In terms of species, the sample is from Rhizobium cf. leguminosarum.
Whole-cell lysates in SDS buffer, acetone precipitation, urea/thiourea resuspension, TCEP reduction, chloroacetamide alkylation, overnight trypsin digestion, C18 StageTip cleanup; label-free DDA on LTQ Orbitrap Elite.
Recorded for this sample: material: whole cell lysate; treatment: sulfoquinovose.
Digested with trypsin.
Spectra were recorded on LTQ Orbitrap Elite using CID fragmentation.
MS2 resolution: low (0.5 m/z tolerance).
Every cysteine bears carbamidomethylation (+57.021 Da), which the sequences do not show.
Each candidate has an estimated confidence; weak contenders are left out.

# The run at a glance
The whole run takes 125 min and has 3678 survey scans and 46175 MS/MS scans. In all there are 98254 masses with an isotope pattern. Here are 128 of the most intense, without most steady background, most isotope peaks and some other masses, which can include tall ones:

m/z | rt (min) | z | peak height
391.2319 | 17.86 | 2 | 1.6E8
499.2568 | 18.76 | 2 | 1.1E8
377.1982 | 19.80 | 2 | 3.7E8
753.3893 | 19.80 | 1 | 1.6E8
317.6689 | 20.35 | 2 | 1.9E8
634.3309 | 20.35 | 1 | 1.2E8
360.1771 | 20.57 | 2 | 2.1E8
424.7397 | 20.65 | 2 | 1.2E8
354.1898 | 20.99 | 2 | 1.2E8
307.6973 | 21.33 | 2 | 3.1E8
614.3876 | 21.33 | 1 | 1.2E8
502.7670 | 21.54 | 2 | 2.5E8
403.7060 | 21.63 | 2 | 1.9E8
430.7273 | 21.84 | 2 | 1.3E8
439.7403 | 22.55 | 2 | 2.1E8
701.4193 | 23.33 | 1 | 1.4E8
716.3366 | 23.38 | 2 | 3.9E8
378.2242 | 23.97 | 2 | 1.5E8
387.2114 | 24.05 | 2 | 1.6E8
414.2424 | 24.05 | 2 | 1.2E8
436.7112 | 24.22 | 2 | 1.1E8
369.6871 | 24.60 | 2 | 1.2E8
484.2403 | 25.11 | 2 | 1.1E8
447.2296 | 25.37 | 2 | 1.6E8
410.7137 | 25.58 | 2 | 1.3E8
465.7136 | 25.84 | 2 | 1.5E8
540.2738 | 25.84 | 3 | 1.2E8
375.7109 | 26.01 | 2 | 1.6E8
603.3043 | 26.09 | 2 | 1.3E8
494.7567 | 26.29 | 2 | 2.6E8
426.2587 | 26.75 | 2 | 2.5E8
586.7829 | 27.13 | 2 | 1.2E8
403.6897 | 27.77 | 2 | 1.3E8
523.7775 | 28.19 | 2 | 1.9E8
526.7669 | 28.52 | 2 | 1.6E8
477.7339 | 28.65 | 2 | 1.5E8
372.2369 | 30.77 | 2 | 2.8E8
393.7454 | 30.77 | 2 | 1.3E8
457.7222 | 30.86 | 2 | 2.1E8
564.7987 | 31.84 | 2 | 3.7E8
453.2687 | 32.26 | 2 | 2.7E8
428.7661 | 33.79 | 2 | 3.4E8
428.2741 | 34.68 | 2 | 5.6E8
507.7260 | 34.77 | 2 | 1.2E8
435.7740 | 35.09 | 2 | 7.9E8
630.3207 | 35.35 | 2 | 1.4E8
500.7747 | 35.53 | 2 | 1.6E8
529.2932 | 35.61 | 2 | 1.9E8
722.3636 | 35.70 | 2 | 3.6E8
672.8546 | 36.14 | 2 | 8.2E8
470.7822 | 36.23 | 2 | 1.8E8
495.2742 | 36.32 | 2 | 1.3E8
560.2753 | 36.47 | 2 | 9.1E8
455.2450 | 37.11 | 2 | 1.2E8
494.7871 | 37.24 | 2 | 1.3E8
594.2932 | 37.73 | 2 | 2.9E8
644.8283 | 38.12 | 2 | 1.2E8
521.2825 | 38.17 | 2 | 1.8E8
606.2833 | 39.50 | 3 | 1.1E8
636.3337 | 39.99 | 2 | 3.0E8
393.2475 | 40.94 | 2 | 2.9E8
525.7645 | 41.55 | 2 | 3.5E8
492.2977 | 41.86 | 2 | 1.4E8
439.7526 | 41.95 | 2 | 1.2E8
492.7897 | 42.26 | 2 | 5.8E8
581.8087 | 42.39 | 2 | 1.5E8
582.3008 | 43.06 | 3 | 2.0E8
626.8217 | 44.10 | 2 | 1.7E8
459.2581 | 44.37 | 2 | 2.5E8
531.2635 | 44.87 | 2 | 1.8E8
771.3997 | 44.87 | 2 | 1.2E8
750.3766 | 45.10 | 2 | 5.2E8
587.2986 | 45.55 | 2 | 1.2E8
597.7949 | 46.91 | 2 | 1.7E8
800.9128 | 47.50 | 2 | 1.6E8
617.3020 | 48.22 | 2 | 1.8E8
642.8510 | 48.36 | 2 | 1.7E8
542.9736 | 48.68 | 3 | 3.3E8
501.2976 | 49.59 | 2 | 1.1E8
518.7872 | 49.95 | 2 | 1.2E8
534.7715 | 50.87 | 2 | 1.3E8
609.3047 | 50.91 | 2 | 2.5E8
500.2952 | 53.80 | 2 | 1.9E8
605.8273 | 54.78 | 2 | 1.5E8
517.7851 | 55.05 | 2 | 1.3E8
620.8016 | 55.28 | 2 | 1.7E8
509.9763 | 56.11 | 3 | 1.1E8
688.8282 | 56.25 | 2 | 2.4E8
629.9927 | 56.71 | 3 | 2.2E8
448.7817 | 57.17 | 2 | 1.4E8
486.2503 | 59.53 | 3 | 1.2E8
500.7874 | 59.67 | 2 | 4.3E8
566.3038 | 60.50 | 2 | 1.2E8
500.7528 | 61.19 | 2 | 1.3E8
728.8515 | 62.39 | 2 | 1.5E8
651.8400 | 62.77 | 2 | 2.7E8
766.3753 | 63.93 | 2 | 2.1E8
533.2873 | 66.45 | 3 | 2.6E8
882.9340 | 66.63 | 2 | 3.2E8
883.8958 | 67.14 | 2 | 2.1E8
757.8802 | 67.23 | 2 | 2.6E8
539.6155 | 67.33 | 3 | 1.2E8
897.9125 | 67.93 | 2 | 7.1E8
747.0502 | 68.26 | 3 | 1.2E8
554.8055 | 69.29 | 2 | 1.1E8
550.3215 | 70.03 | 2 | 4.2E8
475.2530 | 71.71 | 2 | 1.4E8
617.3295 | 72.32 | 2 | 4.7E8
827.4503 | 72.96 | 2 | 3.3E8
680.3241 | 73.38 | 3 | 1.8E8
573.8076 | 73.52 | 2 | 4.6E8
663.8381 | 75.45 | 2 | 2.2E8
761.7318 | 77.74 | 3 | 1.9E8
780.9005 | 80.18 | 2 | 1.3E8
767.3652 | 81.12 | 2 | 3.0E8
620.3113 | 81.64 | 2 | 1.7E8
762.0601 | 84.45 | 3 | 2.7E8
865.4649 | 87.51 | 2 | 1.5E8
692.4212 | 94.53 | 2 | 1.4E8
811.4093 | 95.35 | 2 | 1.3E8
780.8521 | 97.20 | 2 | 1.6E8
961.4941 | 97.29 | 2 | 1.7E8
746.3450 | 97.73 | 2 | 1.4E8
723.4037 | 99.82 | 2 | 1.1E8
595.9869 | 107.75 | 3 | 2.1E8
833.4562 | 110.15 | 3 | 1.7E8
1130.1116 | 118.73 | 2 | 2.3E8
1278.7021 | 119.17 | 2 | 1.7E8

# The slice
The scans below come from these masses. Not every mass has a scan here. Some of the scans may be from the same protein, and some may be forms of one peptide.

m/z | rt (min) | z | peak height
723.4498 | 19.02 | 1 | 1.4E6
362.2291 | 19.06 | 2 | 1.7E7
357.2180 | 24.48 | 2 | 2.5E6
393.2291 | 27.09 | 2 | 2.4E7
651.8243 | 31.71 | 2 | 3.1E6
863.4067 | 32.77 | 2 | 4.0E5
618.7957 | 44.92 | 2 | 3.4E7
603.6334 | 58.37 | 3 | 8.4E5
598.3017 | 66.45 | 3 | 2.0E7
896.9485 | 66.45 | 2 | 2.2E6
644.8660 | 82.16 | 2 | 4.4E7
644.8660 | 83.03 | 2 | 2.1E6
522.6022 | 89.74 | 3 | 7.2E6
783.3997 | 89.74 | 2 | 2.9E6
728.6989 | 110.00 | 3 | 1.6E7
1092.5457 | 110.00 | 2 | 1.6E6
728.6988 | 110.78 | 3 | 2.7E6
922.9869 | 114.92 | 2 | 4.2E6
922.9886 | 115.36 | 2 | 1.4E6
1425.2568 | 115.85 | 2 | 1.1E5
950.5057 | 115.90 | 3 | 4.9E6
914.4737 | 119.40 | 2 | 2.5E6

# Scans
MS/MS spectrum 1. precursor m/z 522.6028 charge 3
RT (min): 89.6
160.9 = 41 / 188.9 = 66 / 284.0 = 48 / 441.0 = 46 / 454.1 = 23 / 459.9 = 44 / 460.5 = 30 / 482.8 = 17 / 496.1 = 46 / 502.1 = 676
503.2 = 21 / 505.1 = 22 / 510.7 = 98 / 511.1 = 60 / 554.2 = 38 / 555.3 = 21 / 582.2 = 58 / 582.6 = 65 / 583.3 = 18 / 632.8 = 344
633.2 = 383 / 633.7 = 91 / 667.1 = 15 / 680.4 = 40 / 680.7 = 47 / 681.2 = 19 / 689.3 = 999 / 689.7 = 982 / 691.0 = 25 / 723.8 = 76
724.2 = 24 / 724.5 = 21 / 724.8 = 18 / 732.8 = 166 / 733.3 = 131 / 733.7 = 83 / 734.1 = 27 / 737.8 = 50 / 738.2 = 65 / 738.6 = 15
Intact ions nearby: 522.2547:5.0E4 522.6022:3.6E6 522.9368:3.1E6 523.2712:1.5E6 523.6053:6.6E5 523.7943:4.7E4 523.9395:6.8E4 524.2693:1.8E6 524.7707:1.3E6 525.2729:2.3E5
Marked peaks: {"441.0": "y3 +EHR", "738.2": "y6 +ALI", "582.2": "y9^2 +DYF", "633.2": "y10^2 +T", "689.3": "y11^2 +L", "732.8": "y12^2 +S", "188.9": "b2 +TS", "284.0": "b3-H2O", "160.9": "a2"}
Ranking:
1. TSLTDYFALIEHR: confident, 99%
From: Mannitol dehydrogenase family protein (HLI17_24945, A0A7Y2R8S6, Rhizobium laguerreae)

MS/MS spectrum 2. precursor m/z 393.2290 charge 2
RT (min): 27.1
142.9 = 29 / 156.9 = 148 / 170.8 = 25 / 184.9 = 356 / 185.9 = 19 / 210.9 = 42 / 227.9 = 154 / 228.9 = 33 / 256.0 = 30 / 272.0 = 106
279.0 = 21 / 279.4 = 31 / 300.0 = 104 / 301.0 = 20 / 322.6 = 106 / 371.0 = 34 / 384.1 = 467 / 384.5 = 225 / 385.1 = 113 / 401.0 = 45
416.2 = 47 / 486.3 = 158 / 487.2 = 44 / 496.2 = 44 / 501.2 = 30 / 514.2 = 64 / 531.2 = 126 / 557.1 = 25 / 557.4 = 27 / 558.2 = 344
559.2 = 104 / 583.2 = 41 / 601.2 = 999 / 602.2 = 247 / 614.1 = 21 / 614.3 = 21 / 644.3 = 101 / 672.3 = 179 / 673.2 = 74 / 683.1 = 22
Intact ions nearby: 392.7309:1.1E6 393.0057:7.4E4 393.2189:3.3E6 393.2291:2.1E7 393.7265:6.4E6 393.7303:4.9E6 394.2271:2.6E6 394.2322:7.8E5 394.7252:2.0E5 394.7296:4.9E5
Marked peaks: {"385.1": "y3 +IPR", "486.3": "y4 +T", "601.2": "y5 +D", "672.3": "y6 +A", "184.9": "b2 +IA", "300.0": "b3 +D", "401.0": "b4 +T", "514.2": "b5 +I", "496.2": "b5-H2O", "156.9": "a2 or y1-H2O", "272.0": "y2 or a3", "384.1": "precursor-H2O^2", "487.2": "y4 isotope", "602.2": "y5 isotope", "673.2": "y6 isotope"}
Ranking:
1. IADTIPR: confident, 98%
From: Mannitol dehydrogenase family protein (HLI17_24945, A0A7Y2R8S6, Rhizobium laguerreae)

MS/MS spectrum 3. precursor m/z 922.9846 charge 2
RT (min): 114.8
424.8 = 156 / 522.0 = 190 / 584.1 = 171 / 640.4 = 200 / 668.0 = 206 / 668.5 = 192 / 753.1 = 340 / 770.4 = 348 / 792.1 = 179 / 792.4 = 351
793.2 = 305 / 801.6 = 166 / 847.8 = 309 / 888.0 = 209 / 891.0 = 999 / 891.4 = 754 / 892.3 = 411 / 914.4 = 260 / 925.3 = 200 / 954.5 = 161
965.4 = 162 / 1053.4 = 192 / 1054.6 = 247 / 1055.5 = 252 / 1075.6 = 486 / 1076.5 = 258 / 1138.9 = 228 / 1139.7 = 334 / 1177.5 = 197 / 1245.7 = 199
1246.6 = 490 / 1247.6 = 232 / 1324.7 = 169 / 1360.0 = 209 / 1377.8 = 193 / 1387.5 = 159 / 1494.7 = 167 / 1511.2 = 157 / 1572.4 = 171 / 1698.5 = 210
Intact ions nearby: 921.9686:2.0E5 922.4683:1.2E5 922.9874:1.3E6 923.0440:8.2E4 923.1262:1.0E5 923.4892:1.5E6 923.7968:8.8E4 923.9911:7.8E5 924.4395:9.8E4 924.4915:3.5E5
Marked peaks: {"792.4": "y6", "891.4": "y7 +V", "1075.6": "y9 +AL", "1245.7": "y11 +GL", "770.4": "b8", "954.5": "b10 +AL", "1324.7": "b14", "640.4": "b7-NH3", "892.3": "y7 isotope", "1076.5": "y9 isotope"}
Ranking:
1. QGSDVIGLALVSALWCR: fairly confident, 90%
From: Mannitol dehydrogenase family protein (HLI17_24945, A0A7Y2R8S6, Rhizobium laguerreae)

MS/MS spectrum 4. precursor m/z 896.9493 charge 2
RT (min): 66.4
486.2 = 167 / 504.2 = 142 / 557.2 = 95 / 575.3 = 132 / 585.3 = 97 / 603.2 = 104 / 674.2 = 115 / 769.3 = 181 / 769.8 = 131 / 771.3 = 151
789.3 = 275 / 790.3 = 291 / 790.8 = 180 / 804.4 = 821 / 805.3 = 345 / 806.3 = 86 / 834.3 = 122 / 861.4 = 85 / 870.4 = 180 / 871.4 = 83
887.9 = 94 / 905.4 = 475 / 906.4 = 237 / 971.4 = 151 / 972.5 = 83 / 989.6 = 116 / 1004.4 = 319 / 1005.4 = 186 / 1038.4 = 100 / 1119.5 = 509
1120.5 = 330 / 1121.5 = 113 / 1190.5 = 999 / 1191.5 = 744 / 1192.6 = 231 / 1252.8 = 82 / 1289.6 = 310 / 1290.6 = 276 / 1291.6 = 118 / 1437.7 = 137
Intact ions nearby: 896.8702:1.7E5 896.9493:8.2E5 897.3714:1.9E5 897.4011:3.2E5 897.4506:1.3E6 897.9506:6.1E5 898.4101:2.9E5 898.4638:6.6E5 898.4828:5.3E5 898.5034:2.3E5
Marked peaks: {"804.4": "y6", "905.4": "y7 +T", "1004.4": "y8 +V", "1119.5": "y9 +D", "1190.5": "y10 +A", "1289.6": "y11 +V", "769.3": "y13^2 +TF", "504.2": "b5", "603.2": "b6 +V", "674.2": "b7 +A", "789.3": "b8 +D", "989.6": "b10 +VT", "486.2": "b5-H2O", "585.3": "b6-H2O", "771.3": "b8-H2O", "870.4": "b9-H2O", "971.4": "b10-H2O", "575.3": "a6", "887.9": "precursor-H2O^2", "805.3": "y6 isotope", "871.4": "b9-H2O isotope", "906.4": "y7 isotope", "972.5": "b10-H2O isotope", "1005.4": "y8 isotope", "1120.5": "y9 isotope", "1191.5": "y10 isotope", "1290.6": "y11 isotope"}
Ranking:
1. VGVTFVADVTPYEHMK: fairly confident, 90%
From: Mannitol dehydrogenase family protein (HLI17_24945, A0A7Y2R8S6, Rhizobium laguerreae)

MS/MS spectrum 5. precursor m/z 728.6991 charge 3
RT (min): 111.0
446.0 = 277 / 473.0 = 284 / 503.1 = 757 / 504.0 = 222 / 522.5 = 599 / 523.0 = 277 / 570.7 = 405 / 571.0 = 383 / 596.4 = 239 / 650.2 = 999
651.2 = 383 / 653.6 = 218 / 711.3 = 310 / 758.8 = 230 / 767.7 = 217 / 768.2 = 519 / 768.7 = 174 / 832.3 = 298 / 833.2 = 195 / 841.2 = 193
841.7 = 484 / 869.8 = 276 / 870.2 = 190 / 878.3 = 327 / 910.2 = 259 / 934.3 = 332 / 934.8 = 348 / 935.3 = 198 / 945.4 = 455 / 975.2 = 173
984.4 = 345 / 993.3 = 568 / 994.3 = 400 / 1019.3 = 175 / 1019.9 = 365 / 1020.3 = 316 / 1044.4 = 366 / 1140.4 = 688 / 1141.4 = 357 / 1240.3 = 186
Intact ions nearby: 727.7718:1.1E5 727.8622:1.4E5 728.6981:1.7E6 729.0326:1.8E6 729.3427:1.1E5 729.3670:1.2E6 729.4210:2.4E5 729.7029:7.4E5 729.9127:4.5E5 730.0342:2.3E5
Marked peaks: {"446.0": "y4", "503.1": "y5 +G", "650.2": "y6 +F", "878.3": "y8 +DI", "993.3": "y9 +D", "1140.4": "y10 +F", "570.7": "y10^2", "945.4": "b9", "473.0": "b9^2", "1044.4": "b10 +V", "522.5": "b10^2", "596.4": "b11^2 +F", "653.6": "b12^2 +D", "711.3": "b13^2 +D", "768.2": "b14^2 +I", "841.7": "b15^2 +F", "869.8": "b16^2 +G", "934.8": "b17^2 +E", "1019.9": "b19^2 +VA", "758.8": "b14-H2O^2", "832.3": "b8 or b15-H2O^2", "504.0": "y5 isotope", "651.2": "y6 isotope", "994.3": "y9 isotope", "1141.4": "y10 isotope"}
Ranking:
1. AKDDPSAFLVFDDIFGEVAK: confident, 99%
From: Mannitol dehydrogenase family protein (HLI17_24945, A0A7Y2R8S6, Rhizobium laguerreae)

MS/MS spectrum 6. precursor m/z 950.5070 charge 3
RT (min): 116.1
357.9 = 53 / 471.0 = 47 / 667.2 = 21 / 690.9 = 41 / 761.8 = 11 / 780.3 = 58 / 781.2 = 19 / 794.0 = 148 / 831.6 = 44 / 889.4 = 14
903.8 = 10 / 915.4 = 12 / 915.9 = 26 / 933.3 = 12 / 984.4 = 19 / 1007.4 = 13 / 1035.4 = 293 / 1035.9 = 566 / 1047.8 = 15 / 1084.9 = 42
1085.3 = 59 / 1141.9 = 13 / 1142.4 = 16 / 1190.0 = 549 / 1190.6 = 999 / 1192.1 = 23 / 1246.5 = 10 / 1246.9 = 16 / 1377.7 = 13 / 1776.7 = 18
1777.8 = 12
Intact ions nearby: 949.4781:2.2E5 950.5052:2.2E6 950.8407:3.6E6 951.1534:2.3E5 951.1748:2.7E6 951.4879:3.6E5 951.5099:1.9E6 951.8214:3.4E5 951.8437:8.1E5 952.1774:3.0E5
Marked peaks: {"667.2": "y5", "1776.7": "y15", "1035.9": "y18^2 +PPV", "1085.3": "y19^2 +V", "1190.6": "y21^2 +PI", "794.0": "y21^3", "357.9": "b3 +DEI", "471.0": "b4 +I", "780.3": "b7 +PIV", "781.2": "b7 isotope", "1777.8": "y15 isotope"}
Ranking:
1. DEIIPIVPPVPNTSLTDYFALIEHR: fairly confident, 90%
From: Mannitol dehydrogenase family protein (HLI17_24945, A0A7Y2R8S6, Rhizobium laguerreae)

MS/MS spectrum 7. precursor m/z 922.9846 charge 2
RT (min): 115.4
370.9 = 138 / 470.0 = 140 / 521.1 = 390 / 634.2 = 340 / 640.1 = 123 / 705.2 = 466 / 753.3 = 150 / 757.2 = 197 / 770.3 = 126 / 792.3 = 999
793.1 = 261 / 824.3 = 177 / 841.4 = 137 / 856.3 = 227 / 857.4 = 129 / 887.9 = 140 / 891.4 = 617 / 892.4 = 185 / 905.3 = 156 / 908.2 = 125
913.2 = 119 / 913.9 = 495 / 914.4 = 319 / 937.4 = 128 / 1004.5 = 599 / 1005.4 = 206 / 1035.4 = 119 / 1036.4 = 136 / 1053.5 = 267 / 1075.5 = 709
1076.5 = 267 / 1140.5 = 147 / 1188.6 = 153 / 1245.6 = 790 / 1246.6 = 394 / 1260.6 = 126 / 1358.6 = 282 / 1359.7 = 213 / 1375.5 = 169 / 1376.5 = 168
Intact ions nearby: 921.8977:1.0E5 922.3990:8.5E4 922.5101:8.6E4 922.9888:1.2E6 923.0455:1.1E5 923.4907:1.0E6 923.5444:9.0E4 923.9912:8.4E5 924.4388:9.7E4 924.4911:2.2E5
Same precursor as scan 3. The peaks in common include that scan's b8, y6, y7, y9 and y11.
Marked peaks: {"521.1": "y3 +WCR", "634.2": "y4 +L", "705.2": "y5 +A", "792.3": "y6 +S", "891.4": "y7 +V", "1004.5": "y8 +L", "1075.5": "y9 +A", "1188.6": "y10 +L", "1245.6": "y11 +G", "1358.6": "y12 +I", "770.3": "b8", "841.4": "b9 +A", "1053.5": "b11 +LV", "1140.5": "b12 +S", "370.9": "b4-NH3", "470.0": "b5-NH3", "640.1": "b7-NH3", "753.3": "b8-NH3", "824.3": "b9-NH3", "937.4": "b10-NH3", "913.9": "precursor-H2O^2", "793.1": "y6 isotope", "892.4": "y7 isotope", "1005.4": "y8 isotope", "1076.5": "y9 isotope", "1246.6": "y11 isotope", "1359.7": "y12 isotope"}
Ranking:
1. QGSDVIGLALVSALWCR: confident, 99%
From: Mannitol dehydrogenase family protein (HLI17_24945, A0A7Y2R8S6, Rhizobium laguerreae)

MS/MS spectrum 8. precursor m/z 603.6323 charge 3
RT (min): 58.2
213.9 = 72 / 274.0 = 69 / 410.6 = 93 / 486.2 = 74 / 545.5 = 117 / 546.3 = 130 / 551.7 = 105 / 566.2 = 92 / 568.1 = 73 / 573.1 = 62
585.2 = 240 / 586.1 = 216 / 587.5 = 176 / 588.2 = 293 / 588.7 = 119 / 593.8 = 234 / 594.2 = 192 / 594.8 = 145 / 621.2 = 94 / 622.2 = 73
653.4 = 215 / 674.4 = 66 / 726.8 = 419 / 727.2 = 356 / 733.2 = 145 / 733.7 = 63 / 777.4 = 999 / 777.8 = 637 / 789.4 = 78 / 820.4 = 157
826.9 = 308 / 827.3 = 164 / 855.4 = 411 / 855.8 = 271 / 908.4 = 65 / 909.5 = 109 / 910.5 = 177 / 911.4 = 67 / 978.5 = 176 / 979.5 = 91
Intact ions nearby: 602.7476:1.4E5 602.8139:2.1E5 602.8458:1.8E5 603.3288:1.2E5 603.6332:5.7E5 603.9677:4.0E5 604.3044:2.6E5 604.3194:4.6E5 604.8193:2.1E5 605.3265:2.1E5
Compared with scan 4, the neutral mass is about 15.99 Da heavier. Recurring here: that scan's b7 and b8. Shifted by that mass, divided by the ion's charge: that scan's y6 to 820.4, y13^2 to 777.4.
Marked peaks: {"820.4": "y6", "410.6": "y6^2", "568.1": "y9^2 +DVT", "653.4": "y11^2 +VA", "726.8": "y12^2 +F", "777.4": "y13^2 +T", "826.9": "y14^2 +V", "551.7": "y14^3", "855.4": "y15^2 +G", "674.4": "b7", "789.4": "b8 +D", "585.2": "b6-H2O"}
Ranking:
1. VGVTFVADVTPYEHM[+15.9949]K: confident, 99%
From: Mannitol dehydrogenase family protein (HLI17_24945, A0A7Y2R8S6, Rhizobium laguerreae)

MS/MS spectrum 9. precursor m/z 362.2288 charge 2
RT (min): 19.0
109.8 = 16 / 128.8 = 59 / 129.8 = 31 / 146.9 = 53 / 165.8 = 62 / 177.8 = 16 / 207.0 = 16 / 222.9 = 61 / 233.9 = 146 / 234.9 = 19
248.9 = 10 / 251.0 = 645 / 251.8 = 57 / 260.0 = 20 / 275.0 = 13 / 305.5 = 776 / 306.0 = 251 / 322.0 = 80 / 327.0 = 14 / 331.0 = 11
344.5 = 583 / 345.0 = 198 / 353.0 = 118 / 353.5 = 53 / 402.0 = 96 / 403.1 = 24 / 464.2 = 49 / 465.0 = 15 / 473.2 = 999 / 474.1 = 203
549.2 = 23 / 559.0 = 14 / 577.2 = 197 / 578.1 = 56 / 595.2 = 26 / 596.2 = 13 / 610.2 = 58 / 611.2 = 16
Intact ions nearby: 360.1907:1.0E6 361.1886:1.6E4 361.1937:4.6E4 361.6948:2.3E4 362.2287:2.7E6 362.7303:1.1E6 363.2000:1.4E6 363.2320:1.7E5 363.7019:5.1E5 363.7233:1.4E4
Marked peaks: {"146.9": "y1 +K", "260.0": "y2 +L", "402.0": "y4 +AA", "473.2": "y5 +A", "610.2": "y6 +H", "305.5": "y6^2", "251.0": "b2 +LH", "322.0": "b3 +A", "464.2": "b5 +AA", "577.2": "b6 +L", "222.9": "a2", "549.2": "a6", "353.0": "precursor-H2O^2", "403.1": "y4 isotope", "465.0": "b5 isotope", "474.1": "y5 isotope", "578.1": "b6 isotope", "611.2": "y6 isotope"}
Ranking:
1. LHAAALK: confident, 99%
From: Mannitol dehydrogenase family protein (HLI17_24945, A0A7Y2R8S6, Rhizobium laguerreae)

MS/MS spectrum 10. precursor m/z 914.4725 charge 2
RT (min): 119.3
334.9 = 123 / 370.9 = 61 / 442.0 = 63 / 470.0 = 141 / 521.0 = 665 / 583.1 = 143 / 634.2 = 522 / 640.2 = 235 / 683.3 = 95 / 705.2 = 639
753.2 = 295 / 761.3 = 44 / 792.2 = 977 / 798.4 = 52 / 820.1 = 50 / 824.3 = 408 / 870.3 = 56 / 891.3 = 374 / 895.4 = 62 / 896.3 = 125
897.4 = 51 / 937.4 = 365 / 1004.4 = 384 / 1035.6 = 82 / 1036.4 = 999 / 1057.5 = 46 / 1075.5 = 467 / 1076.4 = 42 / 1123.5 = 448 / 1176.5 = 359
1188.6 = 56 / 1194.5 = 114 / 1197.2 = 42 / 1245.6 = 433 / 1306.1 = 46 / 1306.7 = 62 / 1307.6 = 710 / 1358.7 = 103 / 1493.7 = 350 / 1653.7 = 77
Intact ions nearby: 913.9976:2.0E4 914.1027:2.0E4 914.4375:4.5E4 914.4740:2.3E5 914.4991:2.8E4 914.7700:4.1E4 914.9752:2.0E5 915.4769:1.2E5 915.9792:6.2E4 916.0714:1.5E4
Against scan 3, the neutral mass is about 17.02 Da lighter. Shared peaks include that scan's y6, y7, y9 and y11. Moved by the same mass: that scan's b8 to 753.2, b10 to 937.4, b14 to 1307.6.
Marked peaks: {"334.9": "y2 +CR", "521.0": "y3 +W", "634.2": "y4 +L", "705.2": "y5 +A", "792.2": "y6 +S", "891.3": "y7 +V", "1004.4": "y8 +L", "1075.5": "y9 +A", "1188.6": "y10 +L", "1245.6": "y11 +G", "1358.7": "y12 +I", "370.9": "b4", "470.0": "b5 +V", "583.1": "b6 +I", "640.2": "b7 +G", "753.2": "b8 +L", "824.3": "b9 +A", "937.4": "b10 +L", "1036.4": "b11 +V", "1123.5": "b12 +S", "1194.5": "b13 +A", "1307.6": "b14 +L", "1493.7": "b15 +W", "1653.7": "b16 +C", "1057.5": "y9-H2O", "1176.5": "b13-H2O", "442.0": "a5", "1076.4": "y9 isotope"}
Ranking:
1. [-17.0265]-QGSDVIGLALVSALWCR: confident, 99%
From: Mannitol dehydrogenase family protein (HLI17_24945, A0A7Y2R8S6, Rhizobium laguerreae)

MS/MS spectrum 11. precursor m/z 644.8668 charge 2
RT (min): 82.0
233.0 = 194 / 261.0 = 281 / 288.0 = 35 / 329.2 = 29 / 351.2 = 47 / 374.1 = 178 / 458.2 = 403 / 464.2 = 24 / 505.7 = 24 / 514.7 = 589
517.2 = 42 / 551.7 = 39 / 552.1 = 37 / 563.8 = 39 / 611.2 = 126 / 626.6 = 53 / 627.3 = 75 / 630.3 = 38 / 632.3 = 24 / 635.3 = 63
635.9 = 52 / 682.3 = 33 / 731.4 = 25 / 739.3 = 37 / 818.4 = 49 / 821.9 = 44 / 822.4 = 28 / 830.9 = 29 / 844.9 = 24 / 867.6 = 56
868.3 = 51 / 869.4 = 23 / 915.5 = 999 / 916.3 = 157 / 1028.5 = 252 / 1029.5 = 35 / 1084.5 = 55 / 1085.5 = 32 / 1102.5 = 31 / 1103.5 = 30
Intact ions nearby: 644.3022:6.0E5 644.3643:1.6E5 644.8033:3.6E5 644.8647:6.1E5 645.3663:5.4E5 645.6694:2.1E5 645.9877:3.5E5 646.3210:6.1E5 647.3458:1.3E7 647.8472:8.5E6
Marked peaks: {"288.0": "y2 +LR", "517.2": "y4 +DN", "630.3": "y5 +L", "731.4": "y6 +T", "818.4": "y7 +S", "915.5": "y8 +P", "458.2": "y8^2", "1028.5": "y9 +L", "514.7": "y9^2", "261.0": "b2 +FI", "374.1": "b3 +L", "233.0": "a2", "635.9": "precursor-H2O^2", "916.3": "y8 isotope", "1029.5": "y9 isotope"}
Ranking:
1. FILPSTLDNLR: confident, 99%
From: Mannitol dehydrogenase family protein (HLI17_24945, A0A7Y2R8S6, Rhizobium laguerreae)

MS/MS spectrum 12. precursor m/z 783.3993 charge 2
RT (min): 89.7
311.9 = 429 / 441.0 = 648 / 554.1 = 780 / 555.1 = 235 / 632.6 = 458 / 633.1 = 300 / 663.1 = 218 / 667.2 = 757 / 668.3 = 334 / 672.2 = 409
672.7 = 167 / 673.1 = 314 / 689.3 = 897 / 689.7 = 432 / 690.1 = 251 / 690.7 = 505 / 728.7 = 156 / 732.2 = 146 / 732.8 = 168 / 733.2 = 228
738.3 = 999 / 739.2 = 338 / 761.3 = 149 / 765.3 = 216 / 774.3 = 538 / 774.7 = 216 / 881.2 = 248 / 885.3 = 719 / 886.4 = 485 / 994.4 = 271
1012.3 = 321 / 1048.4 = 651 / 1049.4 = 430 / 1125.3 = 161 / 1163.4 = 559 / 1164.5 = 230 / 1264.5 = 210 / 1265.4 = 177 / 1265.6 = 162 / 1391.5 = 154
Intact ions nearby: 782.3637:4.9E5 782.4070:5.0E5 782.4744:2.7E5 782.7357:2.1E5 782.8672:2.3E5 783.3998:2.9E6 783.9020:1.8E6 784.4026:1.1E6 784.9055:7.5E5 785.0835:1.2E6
The same neutral mass as scan 1, in a different charge state and at about the same time. Recurring here: that scan's y3, y6, y11^2 and y12^2.
Marked peaks: {"311.9": "y2 +HR", "441.0": "y3 +E", "554.1": "y4 +I", "667.2": "y5 +L", "738.3": "y6 +A", "885.3": "y7 +F", "1048.4": "y8 +Y", "1163.4": "y9 +D", "1264.5": "y10 +T", "632.6": "y10^2", "689.3": "y11^2 +L", "733.2": "y12^2 +S", "1012.3": "b9", "1391.5": "b12 +IEH", "663.1": "b6-H2O", "881.2": "b8-H2O", "994.4": "b9-H2O", "774.3": "precursor-H2O^2", "555.1": "y4 isotope", "668.3": "y5 isotope", "739.2": "y6 isotope", "886.4": "y7 isotope", "1049.4": "y8 isotope", "1164.5": "y9 isotope", "1265.4": "y10 isotope"}
Ranking:
1. TSLTDYFALIEHR: confident, 99%
From: Mannitol dehydrogenase family protein (HLI17_24945, A0A7Y2R8S6, Rhizobium laguerreae)

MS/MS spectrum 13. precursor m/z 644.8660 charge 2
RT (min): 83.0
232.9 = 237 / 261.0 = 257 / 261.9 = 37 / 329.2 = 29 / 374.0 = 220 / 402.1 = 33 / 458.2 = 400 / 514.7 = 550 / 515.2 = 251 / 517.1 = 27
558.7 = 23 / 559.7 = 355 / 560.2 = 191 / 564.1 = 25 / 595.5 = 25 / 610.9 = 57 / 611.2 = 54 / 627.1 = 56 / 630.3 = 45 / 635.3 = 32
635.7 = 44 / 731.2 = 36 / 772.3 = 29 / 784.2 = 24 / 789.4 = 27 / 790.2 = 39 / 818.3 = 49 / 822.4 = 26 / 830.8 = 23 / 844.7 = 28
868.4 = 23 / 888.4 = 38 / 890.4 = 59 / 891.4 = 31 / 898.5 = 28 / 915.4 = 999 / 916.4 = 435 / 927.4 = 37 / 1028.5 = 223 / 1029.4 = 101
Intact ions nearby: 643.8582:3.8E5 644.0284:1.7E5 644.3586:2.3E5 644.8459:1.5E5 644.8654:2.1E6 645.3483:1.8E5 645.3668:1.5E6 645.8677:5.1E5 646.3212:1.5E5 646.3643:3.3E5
The same precursor as scan 11. Shared peaks include that scan's y4, y5, y6, y7, y8, y8^2, y9 and y9^2.
Marked peaks: {"402.1": "y3 +NLR", "517.1": "y4 +D", "630.3": "y5 +L", "731.2": "y6 +T", "818.3": "y7 +S", "915.4": "y8 +P", "458.2": "y8^2", "1028.5": "y9 +L", "514.7": "y9^2", "261.0": "b2 +FI", "374.0": "b3 +L", "772.3": "b7", "232.9": "a2", "635.7": "precursor-H2O^2", "916.4": "y8 isotope", "1029.4": "y9 isotope"}
Ranking:
1. FILPSTLDNLR: confident, 99%
From: Mannitol dehydrogenase family protein (HLI17_24945, A0A7Y2R8S6, Rhizobium laguerreae)

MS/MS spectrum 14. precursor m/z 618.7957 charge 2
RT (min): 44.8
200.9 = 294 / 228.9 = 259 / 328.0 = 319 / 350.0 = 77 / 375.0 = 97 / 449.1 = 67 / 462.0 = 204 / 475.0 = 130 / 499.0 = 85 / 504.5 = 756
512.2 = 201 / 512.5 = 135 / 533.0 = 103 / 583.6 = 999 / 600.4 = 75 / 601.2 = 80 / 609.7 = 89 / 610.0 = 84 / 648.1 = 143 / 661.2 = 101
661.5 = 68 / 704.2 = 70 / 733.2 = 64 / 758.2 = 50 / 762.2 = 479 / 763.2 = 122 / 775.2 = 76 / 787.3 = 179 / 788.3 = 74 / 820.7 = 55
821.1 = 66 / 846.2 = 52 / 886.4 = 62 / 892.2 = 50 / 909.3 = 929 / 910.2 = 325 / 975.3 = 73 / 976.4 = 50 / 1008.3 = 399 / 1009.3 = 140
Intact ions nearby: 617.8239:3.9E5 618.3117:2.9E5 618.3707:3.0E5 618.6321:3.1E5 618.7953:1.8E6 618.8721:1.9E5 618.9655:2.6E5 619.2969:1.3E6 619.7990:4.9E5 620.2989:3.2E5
Marked peaks: {"375.0": "y3 +AER", "462.0": "y4 +S", "533.0": "y5 +A", "648.1": "y6 +D", "762.2": "y7 +N", "909.3": "y8 +F", "1008.3": "y9 +V", "504.5": "y9^2", "228.9": "b2 +DI", "328.0": "b3 +V", "475.0": "b4 +F", "704.2": "b6 +ND", "775.2": "b7 +A", "892.2": "y8-NH3", "758.2": "b7-NH3", "200.9": "a2", "609.7": "precursor-H2O^2", "763.2": "y7 isotope", "910.2": "y8 isotope", "1009.3": "y9 isotope"}
Ranking:
1. DIVFNDASAER: confident, 99%
From: Mannitol dehydrogenase family protein (HLI17_24945, A0A7Y2R8S6, Rhizobium laguerreae)

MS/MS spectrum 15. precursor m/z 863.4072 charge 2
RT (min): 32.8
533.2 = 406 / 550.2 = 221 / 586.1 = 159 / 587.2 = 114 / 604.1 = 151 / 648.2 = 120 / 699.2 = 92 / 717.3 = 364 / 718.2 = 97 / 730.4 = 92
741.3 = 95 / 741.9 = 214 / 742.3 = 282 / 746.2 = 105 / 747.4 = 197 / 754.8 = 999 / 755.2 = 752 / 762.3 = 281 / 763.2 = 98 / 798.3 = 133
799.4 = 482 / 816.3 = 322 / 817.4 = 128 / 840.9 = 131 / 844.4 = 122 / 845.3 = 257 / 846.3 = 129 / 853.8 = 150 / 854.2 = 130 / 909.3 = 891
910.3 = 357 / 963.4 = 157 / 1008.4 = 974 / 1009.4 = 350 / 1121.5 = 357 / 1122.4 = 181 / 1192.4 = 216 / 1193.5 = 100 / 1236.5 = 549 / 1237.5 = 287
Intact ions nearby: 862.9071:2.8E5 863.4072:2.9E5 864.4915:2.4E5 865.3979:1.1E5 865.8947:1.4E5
Marked peaks: {"533.2": "y5", "648.2": "y6 +D", "762.3": "y7 +N", "909.3": "y8 +F", "1008.4": "y9 +V", "1121.5": "y10 +I", "1236.5": "y11 +D", "754.8": "y14^2 +SGK", "604.1": "b6", "717.3": "b7 +I", "816.3": "b8 +V", "963.4": "b9 +F", "1192.4": "b11 +ND", "699.2": "b7-H2O", "798.3": "b8-H2O", "853.8": "precursor-H2O^2", "718.2": "b7 isotope", "763.2": "y7 isotope", "817.4": "b8 isotope", "910.3": "y8 isotope", "1009.4": "y9 isotope", "1122.4": "y10 isotope", "1193.5": "b11 isotope", "1237.5": "y11 isotope"}
Ranking:
1. TDSGKDIVFNDASAER selected as M+1: confident, 99%
From: Mannitol dehydrogenase family protein (HLI17_24945, A0A7Y2R8S6, Rhizobium laguerreae)

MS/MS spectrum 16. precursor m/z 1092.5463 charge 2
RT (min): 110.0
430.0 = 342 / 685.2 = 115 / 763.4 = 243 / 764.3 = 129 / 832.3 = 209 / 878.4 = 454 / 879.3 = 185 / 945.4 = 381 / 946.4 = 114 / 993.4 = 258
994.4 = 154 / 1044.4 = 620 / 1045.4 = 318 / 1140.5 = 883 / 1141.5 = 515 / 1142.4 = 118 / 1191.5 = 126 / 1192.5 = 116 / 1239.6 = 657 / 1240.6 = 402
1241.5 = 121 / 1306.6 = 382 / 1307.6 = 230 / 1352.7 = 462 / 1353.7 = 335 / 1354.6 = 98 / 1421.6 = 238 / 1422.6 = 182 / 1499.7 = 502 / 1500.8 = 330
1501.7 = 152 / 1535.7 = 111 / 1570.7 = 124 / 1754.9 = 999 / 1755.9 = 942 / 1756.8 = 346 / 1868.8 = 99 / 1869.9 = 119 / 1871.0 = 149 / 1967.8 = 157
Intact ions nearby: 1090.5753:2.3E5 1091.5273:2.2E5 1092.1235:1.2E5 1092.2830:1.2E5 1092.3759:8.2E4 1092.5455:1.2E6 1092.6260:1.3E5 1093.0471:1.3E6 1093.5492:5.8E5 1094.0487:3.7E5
Same neutral mass as scan 5, in a different charge state. The peaks in common include that scan's b9, b10, y8, y9 and y10.
Marked peaks: {"763.4": "y7", "878.4": "y8 +D", "993.4": "y9 +D", "1140.5": "y10 +F", "1239.6": "y11 +V", "1352.7": "y12 +L", "1499.7": "y13 +F", "1570.7": "y14 +A", "1754.9": "y16 +PS", "430.0": "b4", "685.2": "b7 +PSA", "832.3": "b8 +F", "945.4": "b9 +L", "1044.4": "b10 +V", "1191.5": "b11 +F", "1306.6": "b12 +D", "1421.6": "b13 +D", "1967.8": "y18-NH3", "764.3": "y7 isotope", "879.3": "y8 isotope", "946.4": "b9 isotope", "994.4": "y9 isotope", "1045.4": "b10 isotope", "1141.5": "y10 isotope", "1192.5": "b11 isotope", "1240.6": "y11 isotope", "1307.6": "b12 isotope", "1353.7": "y12 isotope", "1422.6": "b13 isotope", "1500.8": "y13 isotope", "1755.9": "y16 isotope"}
Ranking:
1. AKDDPSAFLVFDDIFGEVAK: confident, 99%
From: Mannitol dehydrogenase family protein (HLI17_24945, A0A7Y2R8S6, Rhizobium laguerreae)

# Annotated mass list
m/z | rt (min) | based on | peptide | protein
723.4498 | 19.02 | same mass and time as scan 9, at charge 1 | LHAAALK | Mannitol dehydrogenase family protein (A0A7Y2R8S6)
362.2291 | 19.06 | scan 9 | LHAAALK | Mannitol dehydrogenase family protein (A0A7Y2R8S6)
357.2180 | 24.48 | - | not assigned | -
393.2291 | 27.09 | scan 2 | IADTIPR | Mannitol dehydrogenase family protein (A0A7Y2R8S6)
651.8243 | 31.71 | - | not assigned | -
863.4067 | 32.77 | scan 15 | TDSGKDIVFNDASAER selected as M+1 | Mannitol dehydrogenase family protein (A0A7Y2R8S6)
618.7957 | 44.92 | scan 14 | DIVFNDASAER | Mannitol dehydrogenase family protein (A0A7Y2R8S6)
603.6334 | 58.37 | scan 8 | VGVTFVADVTPYEHM[+15.9949]K | Mannitol dehydrogenase family protein (A0A7Y2R8S6)
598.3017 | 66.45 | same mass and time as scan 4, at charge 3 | VGVTFVADVTPYEHMK | Mannitol dehydrogenase family protein (A0A7Y2R8S6)
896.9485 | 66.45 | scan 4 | VGVTFVADVTPYEHMK | Mannitol dehydrogenase family protein (A0A7Y2R8S6)
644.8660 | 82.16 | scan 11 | FILPSTLDNLR | Mannitol dehydrogenase family protein (A0A7Y2R8S6)
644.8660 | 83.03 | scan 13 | FILPSTLDNLR | Mannitol dehydrogenase family protein (A0A7Y2R8S6)
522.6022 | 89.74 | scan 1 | TSLTDYFALIEHR | Mannitol dehydrogenase family protein (A0A7Y2R8S6)
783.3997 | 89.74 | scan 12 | TSLTDYFALIEHR | Mannitol dehydrogenase family protein (A0A7Y2R8S6)
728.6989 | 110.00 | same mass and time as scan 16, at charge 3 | AKDDPSAFLVFDDIFGEVAK | Mannitol dehydrogenase family protein (A0A7Y2R8S6)
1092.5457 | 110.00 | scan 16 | AKDDPSAFLVFDDIFGEVAK | Mannitol dehydrogenase family protein (A0A7Y2R8S6)
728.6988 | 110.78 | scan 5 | AKDDPSAFLVFDDIFGEVAK | Mannitol dehydrogenase family protein (A0A7Y2R8S6)
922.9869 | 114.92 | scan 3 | QGSDVIGLALVSALWCR | Mannitol dehydrogenase family protein (A0A7Y2R8S6)
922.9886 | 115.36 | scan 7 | QGSDVIGLALVSALWCR | Mannitol dehydrogenase family protein (A0A7Y2R8S6)
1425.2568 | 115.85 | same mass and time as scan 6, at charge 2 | DEIIPIVPPVPNTSLTDYFALIEHR | Mannitol dehydrogenase family protein (A0A7Y2R8S6)
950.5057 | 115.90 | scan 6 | DEIIPIVPPVPNTSLTDYFALIEHR | Mannitol dehydrogenase family protein (A0A7Y2R8S6)
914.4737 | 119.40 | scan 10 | [-17.0265]-QGSDVIGLALVSALWCR | Mannitol dehydrogenase family protein (A0A7Y2R8S6)

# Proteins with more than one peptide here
- Scans 1, 2, 3, 4, 5, 6, 7, 8, 9, 10, 11, 12, 13, 14, 15 and 16: 10 peptides of Mannitol dehydrogenase family protein (HLI17_24945, A0A7Y2R8S6, Rhizobium laguerreae). These scans cover residues 279-294, 336-360, 366-372, 384-411 and 417-459 of its 493 residues.